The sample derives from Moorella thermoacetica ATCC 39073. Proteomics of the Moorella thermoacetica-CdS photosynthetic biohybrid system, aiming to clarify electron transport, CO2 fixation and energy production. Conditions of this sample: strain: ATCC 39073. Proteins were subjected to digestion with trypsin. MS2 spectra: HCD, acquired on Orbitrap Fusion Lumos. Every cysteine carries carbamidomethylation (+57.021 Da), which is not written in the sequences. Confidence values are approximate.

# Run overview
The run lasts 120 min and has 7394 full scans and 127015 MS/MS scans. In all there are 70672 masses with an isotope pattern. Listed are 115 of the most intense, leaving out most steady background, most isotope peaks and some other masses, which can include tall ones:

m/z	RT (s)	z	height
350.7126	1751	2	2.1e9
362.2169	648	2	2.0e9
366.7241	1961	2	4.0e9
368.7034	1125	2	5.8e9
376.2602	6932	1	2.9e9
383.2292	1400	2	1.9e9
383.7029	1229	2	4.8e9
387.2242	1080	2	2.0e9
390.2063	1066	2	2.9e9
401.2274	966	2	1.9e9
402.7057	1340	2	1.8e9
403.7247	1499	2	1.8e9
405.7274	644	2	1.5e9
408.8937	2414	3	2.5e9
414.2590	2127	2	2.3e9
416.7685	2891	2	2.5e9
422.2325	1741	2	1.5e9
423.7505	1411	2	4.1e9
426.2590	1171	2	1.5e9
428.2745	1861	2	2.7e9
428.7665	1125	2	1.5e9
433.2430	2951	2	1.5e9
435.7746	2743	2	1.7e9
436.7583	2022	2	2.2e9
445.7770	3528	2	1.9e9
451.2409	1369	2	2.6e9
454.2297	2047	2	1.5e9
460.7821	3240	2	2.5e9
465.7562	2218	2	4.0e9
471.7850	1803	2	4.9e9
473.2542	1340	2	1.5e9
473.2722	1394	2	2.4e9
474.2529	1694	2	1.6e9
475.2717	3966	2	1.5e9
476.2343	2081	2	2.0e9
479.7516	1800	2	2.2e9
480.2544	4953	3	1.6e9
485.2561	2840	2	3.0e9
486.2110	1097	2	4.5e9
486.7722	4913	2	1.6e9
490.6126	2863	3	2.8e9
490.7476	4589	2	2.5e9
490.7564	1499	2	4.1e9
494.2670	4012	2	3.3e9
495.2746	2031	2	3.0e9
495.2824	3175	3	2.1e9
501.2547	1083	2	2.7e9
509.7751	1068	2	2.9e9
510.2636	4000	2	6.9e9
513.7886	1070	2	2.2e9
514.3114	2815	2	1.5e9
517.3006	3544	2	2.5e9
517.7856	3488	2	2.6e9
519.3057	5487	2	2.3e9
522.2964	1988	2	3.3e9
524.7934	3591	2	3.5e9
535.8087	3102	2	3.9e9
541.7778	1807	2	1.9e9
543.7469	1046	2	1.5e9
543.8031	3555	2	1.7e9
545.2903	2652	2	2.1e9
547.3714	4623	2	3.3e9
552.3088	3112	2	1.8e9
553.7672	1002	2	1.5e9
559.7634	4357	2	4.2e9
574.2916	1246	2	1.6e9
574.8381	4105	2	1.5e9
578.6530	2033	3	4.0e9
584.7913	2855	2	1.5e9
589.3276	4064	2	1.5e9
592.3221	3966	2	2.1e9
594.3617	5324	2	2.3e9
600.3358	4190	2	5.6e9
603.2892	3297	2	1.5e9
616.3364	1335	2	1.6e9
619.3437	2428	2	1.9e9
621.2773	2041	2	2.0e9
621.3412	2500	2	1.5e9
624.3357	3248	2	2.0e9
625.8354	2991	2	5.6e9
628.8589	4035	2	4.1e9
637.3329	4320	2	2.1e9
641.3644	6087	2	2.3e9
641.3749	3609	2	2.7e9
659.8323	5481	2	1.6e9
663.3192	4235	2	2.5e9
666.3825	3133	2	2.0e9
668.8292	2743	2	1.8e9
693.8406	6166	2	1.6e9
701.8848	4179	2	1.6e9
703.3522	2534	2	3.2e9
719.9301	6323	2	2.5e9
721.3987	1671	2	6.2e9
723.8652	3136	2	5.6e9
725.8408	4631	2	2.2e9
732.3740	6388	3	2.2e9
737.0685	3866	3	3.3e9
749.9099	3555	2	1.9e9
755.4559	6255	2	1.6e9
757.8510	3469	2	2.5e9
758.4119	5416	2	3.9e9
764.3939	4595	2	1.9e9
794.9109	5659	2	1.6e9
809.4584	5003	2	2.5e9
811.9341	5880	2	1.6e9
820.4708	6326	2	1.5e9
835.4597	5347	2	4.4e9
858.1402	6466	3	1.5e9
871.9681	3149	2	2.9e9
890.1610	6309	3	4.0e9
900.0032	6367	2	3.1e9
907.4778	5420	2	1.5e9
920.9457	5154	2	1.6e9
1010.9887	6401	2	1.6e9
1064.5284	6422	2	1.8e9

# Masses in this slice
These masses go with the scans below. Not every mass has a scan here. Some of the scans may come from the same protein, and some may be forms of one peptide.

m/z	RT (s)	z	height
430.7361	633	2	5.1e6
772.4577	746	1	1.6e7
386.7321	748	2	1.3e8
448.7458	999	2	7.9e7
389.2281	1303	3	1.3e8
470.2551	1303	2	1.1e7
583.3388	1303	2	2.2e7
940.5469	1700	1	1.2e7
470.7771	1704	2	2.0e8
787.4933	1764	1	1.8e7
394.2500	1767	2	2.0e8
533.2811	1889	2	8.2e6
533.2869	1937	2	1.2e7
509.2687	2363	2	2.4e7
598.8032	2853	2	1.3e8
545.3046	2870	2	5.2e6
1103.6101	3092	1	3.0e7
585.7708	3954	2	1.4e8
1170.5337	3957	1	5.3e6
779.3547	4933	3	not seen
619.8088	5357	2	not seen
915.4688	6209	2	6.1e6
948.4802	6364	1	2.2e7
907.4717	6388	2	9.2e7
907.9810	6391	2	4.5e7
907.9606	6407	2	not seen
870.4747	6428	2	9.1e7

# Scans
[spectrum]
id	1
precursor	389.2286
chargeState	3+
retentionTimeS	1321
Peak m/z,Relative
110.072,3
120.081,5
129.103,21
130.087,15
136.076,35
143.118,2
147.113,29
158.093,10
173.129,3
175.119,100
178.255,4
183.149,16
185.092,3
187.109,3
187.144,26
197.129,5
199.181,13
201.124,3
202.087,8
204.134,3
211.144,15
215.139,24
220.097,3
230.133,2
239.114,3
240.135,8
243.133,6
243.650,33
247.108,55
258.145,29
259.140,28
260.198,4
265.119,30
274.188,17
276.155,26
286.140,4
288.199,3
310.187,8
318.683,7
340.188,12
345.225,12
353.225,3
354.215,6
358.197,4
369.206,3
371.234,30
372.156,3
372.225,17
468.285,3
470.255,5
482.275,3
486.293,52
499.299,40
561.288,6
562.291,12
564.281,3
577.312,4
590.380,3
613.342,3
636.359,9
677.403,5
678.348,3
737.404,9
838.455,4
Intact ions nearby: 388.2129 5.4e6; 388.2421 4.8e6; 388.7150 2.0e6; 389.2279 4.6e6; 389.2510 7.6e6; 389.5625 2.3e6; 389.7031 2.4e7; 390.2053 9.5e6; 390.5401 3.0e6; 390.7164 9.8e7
Assignment: LLTTTHPNIR (almost certain, 99%)
From: Radical SAM (Moth_1786, Q2RHK2)
Peak assignments: y1 175.119; y4 499.299; y5 636.359; y5++ 318.683; y6 737.404; y6++ 369.206; y7 838.455; y8++ 470.255; y1-NH3 158.093; y4-NH3 482.275; a2 199.181; immonium H 110.072

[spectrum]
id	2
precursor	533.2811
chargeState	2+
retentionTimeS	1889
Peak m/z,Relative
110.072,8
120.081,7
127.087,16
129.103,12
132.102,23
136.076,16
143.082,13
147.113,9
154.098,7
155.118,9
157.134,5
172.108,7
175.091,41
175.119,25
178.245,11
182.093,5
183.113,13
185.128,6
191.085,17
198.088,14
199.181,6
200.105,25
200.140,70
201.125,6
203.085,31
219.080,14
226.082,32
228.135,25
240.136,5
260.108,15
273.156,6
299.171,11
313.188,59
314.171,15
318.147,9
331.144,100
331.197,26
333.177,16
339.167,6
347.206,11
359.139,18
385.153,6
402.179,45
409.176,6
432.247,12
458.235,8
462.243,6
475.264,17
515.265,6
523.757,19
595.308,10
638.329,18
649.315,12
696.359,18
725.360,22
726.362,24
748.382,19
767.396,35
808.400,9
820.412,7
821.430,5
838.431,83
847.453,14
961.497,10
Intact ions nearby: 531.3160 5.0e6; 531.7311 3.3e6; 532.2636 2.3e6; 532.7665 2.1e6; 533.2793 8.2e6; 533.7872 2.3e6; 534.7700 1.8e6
Assignment: NLAATYVGEK (almost certain, 99%)
From: Radical SAM (Moth_1786, Q2RHK2)
Peak assignments: y1 147.113; y3 333.177; y4 432.247; y5 595.308; y6 696.359; y7 767.396; y8 838.431; b2 228.135; b3 299.171; y1-H2O 129.103; a2 200.140; immonium Y 136.076

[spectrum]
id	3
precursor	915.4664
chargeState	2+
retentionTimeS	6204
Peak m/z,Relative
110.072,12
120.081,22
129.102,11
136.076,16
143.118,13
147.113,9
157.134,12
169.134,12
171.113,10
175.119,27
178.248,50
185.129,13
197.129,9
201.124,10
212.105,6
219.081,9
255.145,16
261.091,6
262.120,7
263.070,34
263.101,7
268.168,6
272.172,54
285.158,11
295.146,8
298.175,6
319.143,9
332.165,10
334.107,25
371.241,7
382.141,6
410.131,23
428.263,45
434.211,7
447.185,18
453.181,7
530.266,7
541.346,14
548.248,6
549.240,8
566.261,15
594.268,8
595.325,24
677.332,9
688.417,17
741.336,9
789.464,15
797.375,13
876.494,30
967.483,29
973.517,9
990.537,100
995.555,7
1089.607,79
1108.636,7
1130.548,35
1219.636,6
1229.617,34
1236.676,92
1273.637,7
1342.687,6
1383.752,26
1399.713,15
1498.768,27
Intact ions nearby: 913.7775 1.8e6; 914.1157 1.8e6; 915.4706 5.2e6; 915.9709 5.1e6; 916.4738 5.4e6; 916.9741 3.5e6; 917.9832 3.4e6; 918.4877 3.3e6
Assignment: LAM[Oxidation]DFFVNSTFIGVPR (almost certain, 99%)
From: Radical SAM (Moth_1786, Q2RHK2)
Peak assignments: y1 175.119; y2 272.172; y3 371.241; y4 428.263; y5 541.346; y6 688.417; y7 789.464; y8 876.494; y9 990.537; y10 1089.607; y11 1236.676; y12 1383.752; y13 1498.768; b2 185.129; b3 332.165; b6 741.336; y2-NH3 255.145; y9-NH3 973.517; b3-CH4SO 268.168; b5-CH4SO 530.266; b6-CH4SO 677.332; a2 157.134; VP-CO internal 169.134; VP internal 197.129; AM[Oxidation] internal 219.081; M[Oxidation]D internal 263.070; DF internal 263.101; FF internal 295.146; AM[Oxidation]D internal 334.107; immonium F 120.081
Looks chimeric with: AVNFGIVYGISDYGLSR (2+), giving b2 171.113; b3 285.158; y5 595.325; y7 797.375; y9 967.483; y10 1130.548; y11 1229.617

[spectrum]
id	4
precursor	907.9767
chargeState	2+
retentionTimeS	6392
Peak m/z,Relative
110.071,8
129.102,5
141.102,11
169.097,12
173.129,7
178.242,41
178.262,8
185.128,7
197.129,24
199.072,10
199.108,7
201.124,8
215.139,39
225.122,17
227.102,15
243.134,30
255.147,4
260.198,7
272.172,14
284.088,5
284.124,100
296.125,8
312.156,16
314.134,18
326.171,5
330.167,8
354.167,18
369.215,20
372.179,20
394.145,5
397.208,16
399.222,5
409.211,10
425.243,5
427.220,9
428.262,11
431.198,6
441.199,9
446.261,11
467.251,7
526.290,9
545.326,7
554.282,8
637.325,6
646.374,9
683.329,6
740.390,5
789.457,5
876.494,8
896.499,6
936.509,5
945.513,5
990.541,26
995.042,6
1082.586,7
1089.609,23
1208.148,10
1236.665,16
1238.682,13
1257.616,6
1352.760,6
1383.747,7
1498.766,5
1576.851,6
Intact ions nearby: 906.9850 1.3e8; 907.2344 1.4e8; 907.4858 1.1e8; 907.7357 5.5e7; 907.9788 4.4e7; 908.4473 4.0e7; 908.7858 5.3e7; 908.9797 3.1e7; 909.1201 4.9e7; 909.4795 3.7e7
Assignment: LAMDFFVNSTFIGVPR as its M+1 isotope (almost certain, 99%)
From: Radical SAM (Moth_1786, Q2RHK2)
Peak assignments: y2 272.172; y4 428.262; y7 789.457; y8 876.494; y9 990.541; y10 1089.609; y11 1236.665; y12 1383.747; y13 1498.766; b2 185.128; b4 431.198; y2-NH3 255.147

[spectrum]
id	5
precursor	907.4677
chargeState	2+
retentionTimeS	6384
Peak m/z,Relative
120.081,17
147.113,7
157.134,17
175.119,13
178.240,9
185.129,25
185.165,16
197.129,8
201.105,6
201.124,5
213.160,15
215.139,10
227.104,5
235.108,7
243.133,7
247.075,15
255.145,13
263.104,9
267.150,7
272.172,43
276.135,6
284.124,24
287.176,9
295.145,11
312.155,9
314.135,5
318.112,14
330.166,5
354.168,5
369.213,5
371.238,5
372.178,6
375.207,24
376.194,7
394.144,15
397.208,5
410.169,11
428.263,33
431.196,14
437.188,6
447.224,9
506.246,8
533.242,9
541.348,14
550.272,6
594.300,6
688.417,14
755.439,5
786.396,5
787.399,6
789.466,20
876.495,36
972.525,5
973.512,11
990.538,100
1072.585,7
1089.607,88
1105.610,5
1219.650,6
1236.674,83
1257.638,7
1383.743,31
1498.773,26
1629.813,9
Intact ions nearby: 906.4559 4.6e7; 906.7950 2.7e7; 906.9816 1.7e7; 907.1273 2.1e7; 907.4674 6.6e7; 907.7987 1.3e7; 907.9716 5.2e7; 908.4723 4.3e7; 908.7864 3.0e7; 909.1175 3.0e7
Compared with scan 3, this peptide measures about 16.00 Da lighter. The peaks in common include scan 3's y6, y7, y8, y9, y10, y11, y12 and y13.
Assignment: LAMDFFVNSTFIGVPR (almost certain, 99%)
From: Radical SAM (Moth_1786, Q2RHK2)
Peak assignments: y1 175.119; y2 272.172; y3 371.238; y4 428.263; y5 541.348; y6 688.417; y7 789.466; y8 876.495; y9 990.538; y10 1089.607; y11 1236.674; y12 1383.743; y13 1498.773; y14 1629.813; b2 185.129; b4 431.196; y2-NH3 255.145; y9-H2O 972.525; y9-NH3 973.512; y10-NH3 1072.585; y11-NH3 1219.650; a2 157.134; VP internal 197.129; DF-CO internal 235.108; MD internal 247.075; DF internal 263.104; FF-CO internal 267.150; FF internal 295.145; AMD internal 318.112; MDF internal 394.144; DFF internal 410.169; immonium F 120.081

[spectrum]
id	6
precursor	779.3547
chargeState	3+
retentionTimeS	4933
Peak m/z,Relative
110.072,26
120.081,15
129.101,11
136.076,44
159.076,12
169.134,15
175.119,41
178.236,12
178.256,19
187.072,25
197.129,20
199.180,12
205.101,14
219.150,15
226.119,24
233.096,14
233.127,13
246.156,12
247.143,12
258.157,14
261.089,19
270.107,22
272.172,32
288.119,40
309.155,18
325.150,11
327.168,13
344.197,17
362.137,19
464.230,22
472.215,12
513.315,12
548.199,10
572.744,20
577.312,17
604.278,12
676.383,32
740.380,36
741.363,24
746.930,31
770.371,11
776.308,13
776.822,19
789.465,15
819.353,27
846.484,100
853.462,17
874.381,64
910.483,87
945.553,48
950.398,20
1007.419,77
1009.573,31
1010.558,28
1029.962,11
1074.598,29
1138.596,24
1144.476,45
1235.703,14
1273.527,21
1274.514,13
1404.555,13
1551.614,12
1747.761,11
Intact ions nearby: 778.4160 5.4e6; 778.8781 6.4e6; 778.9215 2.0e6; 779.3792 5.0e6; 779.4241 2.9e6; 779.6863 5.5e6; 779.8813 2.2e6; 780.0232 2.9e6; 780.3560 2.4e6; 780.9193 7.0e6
Assignment: unknown
Seems to contain ions of: GETMEVGLYLAM[Oxidation]AR (2+), giving y1 175.119; b2 187.072; y2 246.156; b3 288.119; y4 464.230; b5 548.199; y5 577.312; y6 740.380; y7 853.462; y8 910.483; y10 1138.596

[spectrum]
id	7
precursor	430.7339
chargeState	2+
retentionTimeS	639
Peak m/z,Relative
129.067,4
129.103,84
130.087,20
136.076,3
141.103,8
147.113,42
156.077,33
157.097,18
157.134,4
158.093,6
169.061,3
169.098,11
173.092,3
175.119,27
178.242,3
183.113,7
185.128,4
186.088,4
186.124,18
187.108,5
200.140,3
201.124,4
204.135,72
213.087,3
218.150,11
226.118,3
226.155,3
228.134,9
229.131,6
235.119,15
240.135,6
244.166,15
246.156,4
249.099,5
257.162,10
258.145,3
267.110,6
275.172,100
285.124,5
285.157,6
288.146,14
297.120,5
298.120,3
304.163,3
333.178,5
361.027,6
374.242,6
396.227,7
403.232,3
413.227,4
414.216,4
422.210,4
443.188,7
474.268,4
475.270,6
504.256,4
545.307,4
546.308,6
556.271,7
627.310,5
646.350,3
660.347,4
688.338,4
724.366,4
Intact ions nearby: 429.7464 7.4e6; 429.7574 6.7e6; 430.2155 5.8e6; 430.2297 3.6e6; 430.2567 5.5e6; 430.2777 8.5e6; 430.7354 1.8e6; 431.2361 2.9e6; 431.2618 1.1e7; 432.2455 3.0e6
Assignment: QKEWAAK (highly likely, 90%)
From: Radical SAM (Moth_1786, Q2RHK2)
Peak assignments: y1 147.113; y2 218.150; y4 475.270; b2 257.162; y1-H2O 129.103; y1-NH3 130.087; y2-H2O 200.140; y2-NH3 201.124; b2-NH3 240.135

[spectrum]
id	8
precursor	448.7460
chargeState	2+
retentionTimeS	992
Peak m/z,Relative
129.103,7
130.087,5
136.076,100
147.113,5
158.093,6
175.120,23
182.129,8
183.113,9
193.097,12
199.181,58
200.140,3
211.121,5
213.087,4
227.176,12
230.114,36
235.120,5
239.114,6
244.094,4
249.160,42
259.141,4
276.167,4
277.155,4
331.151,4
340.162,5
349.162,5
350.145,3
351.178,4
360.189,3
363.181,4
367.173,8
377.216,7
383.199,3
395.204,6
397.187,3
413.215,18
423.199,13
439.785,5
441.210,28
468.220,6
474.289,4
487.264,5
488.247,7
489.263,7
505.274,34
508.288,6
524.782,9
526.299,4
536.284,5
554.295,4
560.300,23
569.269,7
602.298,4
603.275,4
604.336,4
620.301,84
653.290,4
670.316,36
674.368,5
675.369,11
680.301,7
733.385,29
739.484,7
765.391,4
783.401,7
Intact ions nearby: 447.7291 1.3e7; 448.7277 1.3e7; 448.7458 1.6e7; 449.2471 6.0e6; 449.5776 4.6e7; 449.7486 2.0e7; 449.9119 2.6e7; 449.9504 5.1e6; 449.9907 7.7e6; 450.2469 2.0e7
Relative to scan 1, the neutral mass is about 269.19 Da lighter. Shifted by that mass: that scan's y4 to 230.114 (y2 here), y5 to 367.173 (y3 here), y6 to 468.220 (y4 here), y7 to 569.269 (y5 here).
Assignment: LLTTTHPN (almost certain, 99%)
From: Radical SAM (Moth_1786, Q2RHK2)
Peak assignments: y2 230.114; y3 367.173; y4 468.220; y5 569.269; y6 670.316; y7 783.401; b2 227.176; y2-NH3 213.087; y3-H2O 349.162; y3-NH3 350.145; y6-NH3 653.290; y7-H2O 765.391; y7-H2O++ 383.199; a2 199.181; TTH internal 340.162; TTTH internal 441.210

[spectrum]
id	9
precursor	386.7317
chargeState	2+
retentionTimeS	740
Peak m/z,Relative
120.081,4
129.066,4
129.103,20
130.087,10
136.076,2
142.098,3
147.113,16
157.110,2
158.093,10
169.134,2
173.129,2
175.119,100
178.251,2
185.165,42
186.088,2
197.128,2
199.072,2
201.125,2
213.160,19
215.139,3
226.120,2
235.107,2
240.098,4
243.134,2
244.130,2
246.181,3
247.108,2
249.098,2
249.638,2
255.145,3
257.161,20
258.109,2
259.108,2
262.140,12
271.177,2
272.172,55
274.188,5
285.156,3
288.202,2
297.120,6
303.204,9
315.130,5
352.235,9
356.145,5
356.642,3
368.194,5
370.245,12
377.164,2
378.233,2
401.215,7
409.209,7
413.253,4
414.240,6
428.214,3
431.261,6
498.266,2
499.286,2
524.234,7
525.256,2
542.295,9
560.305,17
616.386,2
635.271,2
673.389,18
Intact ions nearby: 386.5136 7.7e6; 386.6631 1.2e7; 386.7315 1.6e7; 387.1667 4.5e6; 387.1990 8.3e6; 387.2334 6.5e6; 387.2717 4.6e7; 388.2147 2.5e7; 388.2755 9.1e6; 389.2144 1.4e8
Assignment: VLEQGVK (almost certain, 99%)
From: Radical SAM (Moth_1786, Q2RHK2)
Peak assignments: y1 147.113; y2 246.181; y3 303.204; y4 431.261; y5 560.305; y6 673.389; b2 213.160; y1-H2O 129.103; y1-NH3 130.087; y4-H2O 413.253; y5-H2O 542.295; a2 185.165; QGV internal 285.156; EQG-H2O internal 297.120; EQG internal 315.130; LEQG internal 428.214

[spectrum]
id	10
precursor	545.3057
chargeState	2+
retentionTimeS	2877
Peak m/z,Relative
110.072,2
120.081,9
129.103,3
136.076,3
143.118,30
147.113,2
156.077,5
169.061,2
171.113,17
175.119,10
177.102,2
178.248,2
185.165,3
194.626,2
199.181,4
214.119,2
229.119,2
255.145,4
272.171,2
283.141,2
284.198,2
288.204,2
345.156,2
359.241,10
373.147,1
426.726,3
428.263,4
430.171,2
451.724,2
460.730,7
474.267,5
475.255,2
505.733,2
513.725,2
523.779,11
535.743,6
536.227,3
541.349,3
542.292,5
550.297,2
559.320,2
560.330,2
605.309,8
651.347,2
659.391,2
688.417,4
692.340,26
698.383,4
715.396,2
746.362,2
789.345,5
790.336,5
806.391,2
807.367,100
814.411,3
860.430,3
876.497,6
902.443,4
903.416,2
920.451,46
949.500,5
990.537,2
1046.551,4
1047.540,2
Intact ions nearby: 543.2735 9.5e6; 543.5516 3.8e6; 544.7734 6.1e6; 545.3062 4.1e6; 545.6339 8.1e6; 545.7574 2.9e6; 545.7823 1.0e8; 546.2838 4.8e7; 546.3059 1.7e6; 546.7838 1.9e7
Against scan 5, this peptide measures about 724.32 Da lighter. Recurring here: scan 5's y1, y2, y4, y5, y6, y8 and y9.
Assignment: VNSTFIGVPR (highly likely, 90%)
From: Radical SAM (Moth_1786, Q2RHK2)
Peak assignments: y1 175.119; y2 272.171; y4 428.263; y5 541.349; y6 688.417; y8 876.497; y9 990.537; b2 214.119; y2-NH3 255.145; b3-H2O 283.141; immonium F 120.081

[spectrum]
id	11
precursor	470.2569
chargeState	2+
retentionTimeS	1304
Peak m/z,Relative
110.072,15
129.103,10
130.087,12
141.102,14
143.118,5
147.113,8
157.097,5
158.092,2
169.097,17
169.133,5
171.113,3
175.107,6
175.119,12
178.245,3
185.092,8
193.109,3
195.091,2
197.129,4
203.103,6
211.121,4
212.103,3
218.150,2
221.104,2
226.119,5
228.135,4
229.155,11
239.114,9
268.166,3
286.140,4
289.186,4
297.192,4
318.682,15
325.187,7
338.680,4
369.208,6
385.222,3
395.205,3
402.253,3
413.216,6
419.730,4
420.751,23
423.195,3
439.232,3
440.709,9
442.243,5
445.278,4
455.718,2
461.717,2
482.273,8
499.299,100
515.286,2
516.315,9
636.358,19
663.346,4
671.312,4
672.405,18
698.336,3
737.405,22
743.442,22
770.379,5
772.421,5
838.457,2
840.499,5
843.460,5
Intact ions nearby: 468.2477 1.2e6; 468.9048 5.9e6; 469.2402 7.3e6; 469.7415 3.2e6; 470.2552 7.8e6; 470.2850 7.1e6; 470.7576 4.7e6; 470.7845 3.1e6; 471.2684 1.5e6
Relative to scan 1, the neutral mass is about 226.16 Da lighter. The two peak together, so the shorter may have broken off the longer in the ion source. Shared peaks include that scan's y1, y4, y5, y5++, y6, y6++ and y7.
Assignment: TTTHPNIR (almost certain, 99%)
From: Radical SAM (Moth_1786, Q2RHK2)
Peak assignments: y1 175.119; y4 499.299; y5 636.358; y5++ 318.682; y6 737.405; y6++ 369.208; y7 838.457; y7++ 419.730; b2 203.103; y1-NH3 158.092; y3-NH3 385.222; y4-NH3 482.273; b2-H2O 185.092; b3-H2O 286.140; b4-H2O 423.195; b4-H2O++ 212.103; a2 175.107; TH-CO internal 211.121; TH-H2O internal 221.104; NI internal 228.135; TH internal 239.114; PNI internal 325.187; immonium H 110.072

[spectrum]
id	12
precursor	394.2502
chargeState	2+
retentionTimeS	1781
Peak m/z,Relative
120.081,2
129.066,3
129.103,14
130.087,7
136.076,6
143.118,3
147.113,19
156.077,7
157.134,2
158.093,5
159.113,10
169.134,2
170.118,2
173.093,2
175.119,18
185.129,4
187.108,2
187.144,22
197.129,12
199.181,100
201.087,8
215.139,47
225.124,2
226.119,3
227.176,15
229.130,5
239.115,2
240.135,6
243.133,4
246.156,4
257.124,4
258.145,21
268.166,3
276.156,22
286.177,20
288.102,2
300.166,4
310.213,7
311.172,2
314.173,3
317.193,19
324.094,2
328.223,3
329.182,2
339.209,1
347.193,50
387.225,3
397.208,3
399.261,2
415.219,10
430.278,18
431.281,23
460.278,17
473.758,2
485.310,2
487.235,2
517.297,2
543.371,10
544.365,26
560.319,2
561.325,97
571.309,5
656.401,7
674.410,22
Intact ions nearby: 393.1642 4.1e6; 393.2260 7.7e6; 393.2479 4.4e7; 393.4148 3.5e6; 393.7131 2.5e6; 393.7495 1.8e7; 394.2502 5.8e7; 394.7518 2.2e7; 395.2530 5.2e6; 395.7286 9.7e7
Assignment: LITLAEK (almost certain, 99%)
From: Radical SAM (Moth_1786, Q2RHK2)
Peak assignments: y1 147.113; y2 276.156; y3 347.193; y4 460.278; y5 561.325; y6 674.410; b2 227.176; b3 328.223; y1-H2O 129.103; y1-NH3 130.087; y2-H2O 258.145; y3-H2O 329.182; y6-H2O 656.401; b3-H2O 310.213; a2 199.181; LA-CO internal 157.134; AE-CO internal 173.093; LA internal 185.129; IT-CO internal 187.144; IT-H2O internal 197.129; AE internal 201.087; IT internal 215.139; TLA-H2O internal 268.166; TLA internal 286.177; LAE internal 314.173; ITLA internal 399.261; TLAE internal 415.219

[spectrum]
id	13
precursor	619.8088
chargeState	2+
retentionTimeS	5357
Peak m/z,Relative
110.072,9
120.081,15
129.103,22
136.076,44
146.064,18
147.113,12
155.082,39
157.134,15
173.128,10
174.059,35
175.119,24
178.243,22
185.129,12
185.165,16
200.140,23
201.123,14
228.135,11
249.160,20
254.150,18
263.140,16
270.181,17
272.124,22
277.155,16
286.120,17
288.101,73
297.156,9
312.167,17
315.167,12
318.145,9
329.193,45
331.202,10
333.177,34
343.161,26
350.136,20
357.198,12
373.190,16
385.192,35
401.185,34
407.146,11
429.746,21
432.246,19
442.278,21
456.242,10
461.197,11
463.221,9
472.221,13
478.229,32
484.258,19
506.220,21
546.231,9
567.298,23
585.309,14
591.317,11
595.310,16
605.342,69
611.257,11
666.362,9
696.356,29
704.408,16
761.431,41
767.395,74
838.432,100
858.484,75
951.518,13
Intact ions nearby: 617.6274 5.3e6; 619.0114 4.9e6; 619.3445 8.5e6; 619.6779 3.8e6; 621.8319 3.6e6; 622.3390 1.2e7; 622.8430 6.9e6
Relative to scan 2, this peptide measures about 173.06 Da heavier. The peaks in common include scan 2's y1, y3, y4, y5, y6, y7 and y8. Shifted by that mass: scan 2's b2 to 401.185 (b3 here), b3 to 472.221 (b4 here).
Assignment: [Acetyl]-MNLAATYVGEK (almost certain, 99%)
From: Radical SAM (Moth_1786, Q2RHK2)
Peak assignments: y1 147.113; y3 333.177; y4 432.246; y5 595.310; y6 696.356; y7 767.395; y8 838.432; y9 951.518; b1 174.059; b2 288.101; b3 401.185; b4 472.221; y1-H2O 129.103; y3-H2O 315.167; a1 146.064; a3 373.190; immonium Y 136.076

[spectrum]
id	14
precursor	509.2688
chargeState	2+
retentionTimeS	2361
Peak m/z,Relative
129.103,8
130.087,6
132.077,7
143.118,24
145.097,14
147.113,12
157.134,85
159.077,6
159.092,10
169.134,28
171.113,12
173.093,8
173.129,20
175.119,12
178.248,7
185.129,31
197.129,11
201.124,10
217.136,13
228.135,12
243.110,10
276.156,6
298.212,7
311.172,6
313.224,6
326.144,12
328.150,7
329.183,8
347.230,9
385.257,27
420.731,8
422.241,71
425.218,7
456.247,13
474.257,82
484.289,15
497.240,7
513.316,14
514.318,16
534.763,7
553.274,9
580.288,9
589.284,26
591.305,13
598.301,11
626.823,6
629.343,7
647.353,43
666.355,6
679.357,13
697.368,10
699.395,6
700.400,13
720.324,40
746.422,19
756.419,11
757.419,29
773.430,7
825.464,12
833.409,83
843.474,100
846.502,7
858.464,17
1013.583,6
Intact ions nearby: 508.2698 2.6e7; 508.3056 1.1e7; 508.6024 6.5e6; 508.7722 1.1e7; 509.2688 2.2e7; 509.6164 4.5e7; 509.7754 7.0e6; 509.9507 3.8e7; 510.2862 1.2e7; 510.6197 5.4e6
Assignment: AILMDPTEK (almost certain, 99%)
From: Radical SAM (Moth_1786, Q2RHK2)
Peak assignments: y1 147.113; y2 276.156; y4 474.257; y5 589.284; y6 720.324; y7 833.409; b2 185.129; b3 298.212; y1-H2O 129.103; y1-NH3 130.087; y4-H2O 456.247; a2 157.134; PTE internal 328.150

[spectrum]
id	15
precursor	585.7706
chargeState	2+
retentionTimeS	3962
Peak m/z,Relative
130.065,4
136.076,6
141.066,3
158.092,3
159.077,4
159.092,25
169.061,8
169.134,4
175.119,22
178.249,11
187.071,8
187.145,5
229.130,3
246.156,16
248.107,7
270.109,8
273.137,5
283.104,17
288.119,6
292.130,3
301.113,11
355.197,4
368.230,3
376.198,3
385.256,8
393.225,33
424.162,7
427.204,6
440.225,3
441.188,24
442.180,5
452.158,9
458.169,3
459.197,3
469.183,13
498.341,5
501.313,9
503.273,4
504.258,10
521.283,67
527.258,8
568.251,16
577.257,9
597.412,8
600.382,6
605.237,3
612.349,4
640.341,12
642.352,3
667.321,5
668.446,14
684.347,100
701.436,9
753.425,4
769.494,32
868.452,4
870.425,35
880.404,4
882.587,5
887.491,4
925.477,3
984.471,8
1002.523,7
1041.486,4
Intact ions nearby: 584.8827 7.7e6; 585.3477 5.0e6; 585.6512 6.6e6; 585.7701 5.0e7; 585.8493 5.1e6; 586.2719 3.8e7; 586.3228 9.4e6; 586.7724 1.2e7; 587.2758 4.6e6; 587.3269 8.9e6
Assignment: EGNWYQFAR (almost certain, 99%)
From: Radical SAM (Moth_1786, Q2RHK2)
Peak assignments: y1 175.119; y2 246.156; y3 393.225; y4 521.283; y5 684.347; y6 870.425; y7 984.471; y8 1041.486; b2 187.071; b3 301.113; y1-NH3 158.092; y2-NH3 229.130; y3-NH3 376.198; y4-H2O 503.273; y4-NH3 504.258; y5-NH3 667.321; y6-NH3++ 427.204; b2-H2O 169.061; b3-H2O 283.104; b4-H2O 469.183; a2 159.077; parent-NH3++ 577.257; YQ internal 292.130; immonium Y 136.076; immonium W 159.092
Looks chimeric with: GETITAVIPIR (2+), giving b3 288.119; y3 385.256; y4 498.341; y5 597.412; y6 668.446; y7 769.494

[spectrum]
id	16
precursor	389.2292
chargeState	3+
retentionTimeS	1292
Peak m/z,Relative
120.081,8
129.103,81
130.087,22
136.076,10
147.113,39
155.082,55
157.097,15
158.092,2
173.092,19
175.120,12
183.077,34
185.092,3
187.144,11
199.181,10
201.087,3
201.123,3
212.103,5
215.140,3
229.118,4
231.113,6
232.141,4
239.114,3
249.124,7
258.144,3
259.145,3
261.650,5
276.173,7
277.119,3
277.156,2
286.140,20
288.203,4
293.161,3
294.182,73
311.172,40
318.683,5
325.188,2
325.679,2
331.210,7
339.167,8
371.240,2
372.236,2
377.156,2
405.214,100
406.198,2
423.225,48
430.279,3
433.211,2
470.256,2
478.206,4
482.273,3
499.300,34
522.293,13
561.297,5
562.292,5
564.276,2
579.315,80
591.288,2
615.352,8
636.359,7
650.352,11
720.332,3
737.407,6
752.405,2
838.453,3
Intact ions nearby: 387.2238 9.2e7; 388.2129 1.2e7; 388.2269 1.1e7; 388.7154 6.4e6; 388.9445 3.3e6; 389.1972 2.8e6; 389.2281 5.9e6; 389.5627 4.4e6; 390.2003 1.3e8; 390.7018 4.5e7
The same precursor as scan 1 and at about the same time. Shared peaks include scan 1's y1, y4, y5, y5++, y6, y7 and y8++.
Assignment: LLTTTHPNIR (highly likely, 90%)
From: Radical SAM (Moth_1786, Q2RHK2)
Peak assignments: y1 175.120; y2 288.203; y4 499.300; y5 636.359; y5++ 318.683; y6 737.407; y7 838.453; y8++ 470.256; y1-NH3 158.092; y4-NH3 482.273; b6-H2O++ 325.188; a2 199.181
Looks chimeric with: EAGVEFK (2+), giving y1 147.113; b2 201.087; y2 294.182; y3 423.225; y4 522.293; y5 579.315; y6 650.352

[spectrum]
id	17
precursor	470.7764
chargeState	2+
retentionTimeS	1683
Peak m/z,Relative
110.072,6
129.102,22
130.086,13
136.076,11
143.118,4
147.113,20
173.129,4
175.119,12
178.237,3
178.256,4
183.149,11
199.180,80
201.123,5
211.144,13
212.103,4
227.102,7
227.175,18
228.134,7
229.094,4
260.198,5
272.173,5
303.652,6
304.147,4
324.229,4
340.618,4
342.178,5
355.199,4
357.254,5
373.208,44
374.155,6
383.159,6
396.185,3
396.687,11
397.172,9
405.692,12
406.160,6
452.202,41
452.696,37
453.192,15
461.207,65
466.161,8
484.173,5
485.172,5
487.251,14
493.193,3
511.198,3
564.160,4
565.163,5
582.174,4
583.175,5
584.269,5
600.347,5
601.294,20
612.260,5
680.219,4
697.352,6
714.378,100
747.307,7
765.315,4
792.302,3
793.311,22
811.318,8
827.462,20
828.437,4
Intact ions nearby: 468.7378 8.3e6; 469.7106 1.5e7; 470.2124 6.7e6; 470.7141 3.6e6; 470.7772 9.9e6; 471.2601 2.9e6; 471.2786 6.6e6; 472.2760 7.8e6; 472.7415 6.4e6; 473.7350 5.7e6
Assignment: LILNNPEK (almost certain, 99%)
From: Radical SAM (Moth_1786, Q2RHK2)
Peak assignments: y1 147.113; y3 373.208; y4 487.251; y5 601.294; y6 714.378; y7 827.462; b2 227.175; y1-H2O 129.102; y1-NH3 130.086; y3-H2O 355.199; y5-NH3 584.269; y6-NH3 697.352; a2 199.180; NP internal 212.103; PE internal 227.102; LN internal 228.134; NN internal 229.094; LNN internal 342.178

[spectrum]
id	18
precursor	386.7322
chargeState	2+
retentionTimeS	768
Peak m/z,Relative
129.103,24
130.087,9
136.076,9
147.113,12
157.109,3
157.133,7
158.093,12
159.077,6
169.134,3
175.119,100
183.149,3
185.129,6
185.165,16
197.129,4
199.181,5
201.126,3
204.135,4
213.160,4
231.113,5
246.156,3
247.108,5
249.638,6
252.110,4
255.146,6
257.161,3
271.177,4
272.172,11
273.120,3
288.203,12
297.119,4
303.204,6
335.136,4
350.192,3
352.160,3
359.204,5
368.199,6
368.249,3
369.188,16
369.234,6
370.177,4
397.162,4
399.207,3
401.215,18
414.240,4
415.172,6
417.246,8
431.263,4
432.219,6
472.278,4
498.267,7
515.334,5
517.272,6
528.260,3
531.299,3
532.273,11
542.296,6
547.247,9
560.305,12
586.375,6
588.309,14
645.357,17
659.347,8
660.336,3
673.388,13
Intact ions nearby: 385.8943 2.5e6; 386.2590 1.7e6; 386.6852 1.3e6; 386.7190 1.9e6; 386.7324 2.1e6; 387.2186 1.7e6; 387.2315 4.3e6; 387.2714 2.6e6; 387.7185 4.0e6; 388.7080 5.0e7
The same precursor as scan 9 and at about the same time. Recurring here: that scan's b2, y1, y3, y4, y5 and y6.
Assignment: VLEQGVK (almost certain, 98%)
From: Radical SAM (Moth_1786, Q2RHK2)
Peak assignments: y1 147.113; y3 303.204; y4 431.263; y5 560.305; y6 673.388; b2 213.160; y1-H2O 129.103; y1-NH3 130.087; y4-NH3 414.240; y5-H2O 542.296; a2 185.165

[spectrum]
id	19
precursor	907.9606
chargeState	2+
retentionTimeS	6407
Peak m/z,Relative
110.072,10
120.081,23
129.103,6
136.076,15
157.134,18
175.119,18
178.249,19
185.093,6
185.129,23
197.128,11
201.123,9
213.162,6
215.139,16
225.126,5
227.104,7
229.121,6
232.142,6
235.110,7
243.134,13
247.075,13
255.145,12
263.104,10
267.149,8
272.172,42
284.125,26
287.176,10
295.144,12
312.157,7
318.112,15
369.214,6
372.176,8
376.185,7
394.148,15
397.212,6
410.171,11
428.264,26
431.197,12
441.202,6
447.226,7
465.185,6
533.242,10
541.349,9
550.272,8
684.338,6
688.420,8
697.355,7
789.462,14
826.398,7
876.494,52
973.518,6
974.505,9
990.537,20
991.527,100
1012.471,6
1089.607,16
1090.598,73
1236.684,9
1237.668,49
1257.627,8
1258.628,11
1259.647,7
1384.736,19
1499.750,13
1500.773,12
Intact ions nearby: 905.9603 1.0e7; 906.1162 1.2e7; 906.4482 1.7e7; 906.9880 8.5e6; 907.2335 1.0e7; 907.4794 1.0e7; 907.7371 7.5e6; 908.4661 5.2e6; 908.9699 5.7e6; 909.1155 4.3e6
Against scan 5, the neutral mass is about 0.99 Da heavier. Shared peaks include that scan's b4, y1, y2, y4, y5, y6, y7 and y8. Moved by the same mass: scan 5's y9 to 991.527, y10 to 1090.598, y11 to 1237.668, y12 to 1384.736, y13 to 1499.750.
Assignment: LAMDFFVN[Deamidated]STFIGVPR (almost certain, 99%)
From: Radical SAM (Moth_1786, Q2RHK2)
Peak assignments: y1 175.119; y2 272.172; y4 428.264; y5 541.349; y6 688.420; y7 789.462; y8 876.494; y9 991.527; y10 1090.598; y11 1237.668; y12 1384.736; y13 1499.750; b2 185.129; b4 431.197; y2-NH3 255.145; y9-H2O 973.518; y9-NH3 974.505; a2 157.134; VP internal 197.128; DF-CO internal 235.110; MD internal 247.075; DF internal 263.104; FF-CO internal 267.149; FF internal 295.144; AMD internal 318.112; MDF internal 394.148; DFF internal 410.171; AMDF internal 465.185; immonium F 120.081

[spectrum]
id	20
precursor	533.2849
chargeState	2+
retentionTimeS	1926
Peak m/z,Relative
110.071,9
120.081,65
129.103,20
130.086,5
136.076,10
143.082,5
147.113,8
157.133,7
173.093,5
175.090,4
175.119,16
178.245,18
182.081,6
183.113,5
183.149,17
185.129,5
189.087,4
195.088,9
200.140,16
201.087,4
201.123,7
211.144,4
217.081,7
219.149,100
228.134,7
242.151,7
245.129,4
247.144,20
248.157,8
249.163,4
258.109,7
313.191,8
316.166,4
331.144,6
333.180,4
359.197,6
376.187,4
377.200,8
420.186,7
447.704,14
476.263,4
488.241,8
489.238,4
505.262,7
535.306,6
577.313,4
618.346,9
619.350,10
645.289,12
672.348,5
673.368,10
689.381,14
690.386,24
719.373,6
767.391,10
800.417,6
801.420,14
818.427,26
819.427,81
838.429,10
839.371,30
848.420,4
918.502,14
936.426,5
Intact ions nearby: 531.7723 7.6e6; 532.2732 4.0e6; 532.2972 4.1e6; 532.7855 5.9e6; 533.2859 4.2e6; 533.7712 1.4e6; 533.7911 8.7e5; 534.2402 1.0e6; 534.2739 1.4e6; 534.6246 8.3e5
Assignment: FVEALQETK as its M+1 isotope (highly likely, 90%)
From: 5-methyltetrahydrofolate--homocysteine S-methyltransferase (Moth_1316, Q2RIW0)
Peak assignments: y1 147.113; y3 377.200; y4 505.262; y5 618.346; y6 689.381; y7 818.427; b2 247.144; b3 376.187; y1-H2O 129.103; y1-NH3 130.086; y3-H2O 359.197; y7-H2O 800.417; a2 219.149; immonium F 120.081; y5 M+1 619.350; y6 M+1 690.386; y7-H2O M+1 801.420; y7 M+1 819.427

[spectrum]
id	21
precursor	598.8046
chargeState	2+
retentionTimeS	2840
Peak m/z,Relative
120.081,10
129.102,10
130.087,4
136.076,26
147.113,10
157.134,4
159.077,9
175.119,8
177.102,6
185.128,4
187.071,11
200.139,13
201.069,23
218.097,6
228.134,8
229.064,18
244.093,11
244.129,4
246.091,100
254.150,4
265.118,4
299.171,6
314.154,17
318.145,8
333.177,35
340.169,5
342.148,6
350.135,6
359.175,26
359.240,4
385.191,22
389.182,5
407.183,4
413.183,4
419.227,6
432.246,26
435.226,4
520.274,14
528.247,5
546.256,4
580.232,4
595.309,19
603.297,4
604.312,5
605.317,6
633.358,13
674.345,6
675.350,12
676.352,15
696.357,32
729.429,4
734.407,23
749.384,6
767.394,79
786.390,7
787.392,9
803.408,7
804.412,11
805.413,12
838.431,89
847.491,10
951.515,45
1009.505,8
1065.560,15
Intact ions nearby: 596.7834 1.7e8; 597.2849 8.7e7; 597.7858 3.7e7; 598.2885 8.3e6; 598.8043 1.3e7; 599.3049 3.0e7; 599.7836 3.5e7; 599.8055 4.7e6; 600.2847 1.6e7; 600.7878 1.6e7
Compared with scan 13, the neutral mass is about 42.01 Da lighter. Shared peaks include scan 13's y1, y3, y4, y5, y6, y7, y8 and y9. Moved by the same mass: scan 13's b2 to 246.091, b3 to 359.175.
Assignment: MNLAATYVGEK (almost certain, 99%)
From: Radical SAM (Moth_1786, Q2RHK2)
Peak assignments: y1 147.113; y3 333.177; y4 432.246; y5 595.309; y6 696.357; y7 767.394; y8 838.431; y9 951.515; y10 1065.560; b2 246.091; b3 359.175; y1-H2O 129.102; y1-NH3 130.087; y6-NH3++ 340.169; y7-H2O 749.384; b2-NH3 229.064; b3-NH3 342.148; b4-NH3 413.183; a2 218.097; LA-CO internal 157.134; LA internal 185.128; NL-CO internal 200.139; NL internal 228.134; AAT internal 244.129; TY internal 265.118; NLA internal 299.171; ATYV internal 435.226; immonium Y 136.076
Looks chimeric with: EGYLTLTTGNK (2+), giving b2 187.071; b3 350.135; y4 419.227; y5 520.274; y6 633.358; y7 734.407; y8 847.491

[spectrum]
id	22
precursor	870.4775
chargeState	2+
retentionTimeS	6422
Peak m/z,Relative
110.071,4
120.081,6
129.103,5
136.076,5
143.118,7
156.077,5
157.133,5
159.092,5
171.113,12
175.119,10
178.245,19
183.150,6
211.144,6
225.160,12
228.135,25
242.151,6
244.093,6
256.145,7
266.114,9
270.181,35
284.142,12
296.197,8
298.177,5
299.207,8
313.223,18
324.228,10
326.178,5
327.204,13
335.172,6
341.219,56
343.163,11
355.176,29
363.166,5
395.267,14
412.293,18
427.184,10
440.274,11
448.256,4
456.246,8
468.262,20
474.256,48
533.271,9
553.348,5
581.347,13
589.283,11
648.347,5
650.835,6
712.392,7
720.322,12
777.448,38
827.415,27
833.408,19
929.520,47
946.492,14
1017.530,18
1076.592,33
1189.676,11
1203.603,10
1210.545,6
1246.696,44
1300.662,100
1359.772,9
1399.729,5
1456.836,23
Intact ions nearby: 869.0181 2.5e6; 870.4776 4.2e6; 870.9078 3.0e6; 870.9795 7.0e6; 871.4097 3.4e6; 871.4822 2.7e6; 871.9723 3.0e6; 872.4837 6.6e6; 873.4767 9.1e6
Relative to scan 14, the neutral mass is about 722.42 Da heavier. Shared peaks include scan 14's y4, y5, y6 and y7.
Assignment: LGVAVPWAILMDPTEK (almost certain, 99%)
From: Radical SAM (Moth_1786, Q2RHK2)
Peak assignments: y4 474.256; y5 589.283; y6 720.322; y7 833.408; y8 946.492; y9 1017.530; y10 1203.603; y11 1300.662; y11++ 650.835; y12 1399.729; b2 171.113; b3 270.181; b4 341.219; y1-H2O 129.103; y4-H2O 456.246; a2 143.118; a4 313.223; GVA internal 228.135; GVAV internal 327.204; PWA internal 355.176; PWAI internal 468.262; PWAIL internal 581.347; immonium W 159.092

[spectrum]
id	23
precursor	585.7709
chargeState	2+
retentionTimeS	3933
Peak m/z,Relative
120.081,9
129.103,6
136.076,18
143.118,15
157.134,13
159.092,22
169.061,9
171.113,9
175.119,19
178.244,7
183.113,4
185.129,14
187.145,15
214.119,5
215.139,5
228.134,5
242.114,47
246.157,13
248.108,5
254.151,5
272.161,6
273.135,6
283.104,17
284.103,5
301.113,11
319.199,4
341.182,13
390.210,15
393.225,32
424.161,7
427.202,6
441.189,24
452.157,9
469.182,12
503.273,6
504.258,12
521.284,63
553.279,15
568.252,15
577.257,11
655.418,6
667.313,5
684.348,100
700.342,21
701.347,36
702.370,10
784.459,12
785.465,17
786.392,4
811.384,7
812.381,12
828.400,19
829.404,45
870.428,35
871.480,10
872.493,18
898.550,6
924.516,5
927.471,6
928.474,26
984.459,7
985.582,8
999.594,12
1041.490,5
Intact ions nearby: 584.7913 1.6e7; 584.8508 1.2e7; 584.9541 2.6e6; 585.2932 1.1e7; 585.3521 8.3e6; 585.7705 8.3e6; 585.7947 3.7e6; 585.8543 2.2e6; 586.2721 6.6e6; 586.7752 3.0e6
The same precursor as scan 15 and at about the same time. Recurring here: that scan's b3, y1, y2, y3, y4, y5, y6 and y8.
Assignment: EGNWYQFAR (almost certain, 99%)
From: Radical SAM (Moth_1786, Q2RHK2)
Peak assignments: y1 175.119; y2 246.157; y3 393.225; y4 521.284; y5 684.348; y6 870.428; y8 1041.490; b3 301.113; y4-H2O 503.273; y4-NH3 504.258; y6-NH3++ 427.202; b2-H2O 169.061; b3-H2O 283.104; b4-H2O 469.182; parent-NH3++ 577.257; immonium F 120.081; immonium Y 136.076; immonium W 159.092

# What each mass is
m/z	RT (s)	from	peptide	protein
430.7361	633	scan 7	QKEWAAK	Radical SAM (Q2RHK2)
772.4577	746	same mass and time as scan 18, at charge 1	VLEQGVK	Radical SAM (Q2RHK2)
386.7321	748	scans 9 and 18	VLEQGVK	Radical SAM (Q2RHK2)
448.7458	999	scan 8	LLTTTHPN	Radical SAM (Q2RHK2)
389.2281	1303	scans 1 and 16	LLTTTHPNIR	Radical SAM (Q2RHK2)
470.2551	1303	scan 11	TTTHPNIR	Radical SAM (Q2RHK2)
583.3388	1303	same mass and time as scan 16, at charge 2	LLTTTHPNIR	Radical SAM (Q2RHK2)
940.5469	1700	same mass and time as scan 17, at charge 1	LILNNPEK	Radical SAM (Q2RHK2)
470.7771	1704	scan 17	LILNNPEK	Radical SAM (Q2RHK2)
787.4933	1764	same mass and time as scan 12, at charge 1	LITLAEK	Radical SAM (Q2RHK2)
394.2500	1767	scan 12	LITLAEK	Radical SAM (Q2RHK2)
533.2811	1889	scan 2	NLAATYVGEK	Radical SAM (Q2RHK2)
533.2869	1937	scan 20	FVEALQETK as its M+1 isotope	5-methyltetrahydrofolate--homocysteine S-methyltransferase (Q2RIW0)
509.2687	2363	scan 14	AILMDPTEK	Radical SAM (Q2RHK2)
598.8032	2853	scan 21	MNLAATYVGEK	Radical SAM (Q2RHK2)
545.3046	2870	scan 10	VNSTFIGVPR	Radical SAM (Q2RHK2)
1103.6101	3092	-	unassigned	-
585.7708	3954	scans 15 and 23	EGNWYQFAR	Radical SAM (Q2RHK2)
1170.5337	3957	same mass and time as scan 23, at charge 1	EGNWYQFAR	Radical SAM (Q2RHK2)
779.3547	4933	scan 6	unassigned	-
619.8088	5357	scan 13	[Acetyl]-MNLAATYVGEK	Radical SAM (Q2RHK2)
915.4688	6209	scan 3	LAM[Oxidation]DFFVNSTFIGVPR	Radical SAM (Q2RHK2)
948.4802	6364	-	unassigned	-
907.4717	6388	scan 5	LAMDFFVNSTFIGVPR	Radical SAM (Q2RHK2)
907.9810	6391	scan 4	LAMDFFVNSTFIGVPR as its M+1 isotope	Radical SAM (Q2RHK2)
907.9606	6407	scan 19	LAMDFFVN[Deamidated]STFIGVPR	Radical SAM (Q2RHK2)
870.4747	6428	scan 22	LGVAVPWAILMDPTEK	Radical SAM (Q2RHK2)

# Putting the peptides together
- Scans 1, 2, 3, 4, 5, 7, 8, 9, 10, 11, 12, 13, 14, 15, 16, 17, 18, 19, 21, 22 and 23: 14 peptides of Radical SAM (Moth_1786, Q2RHK2). These scans cover residues 1-26, 31-37, 59-67, 69-78 and 81-119 of its 461 residues.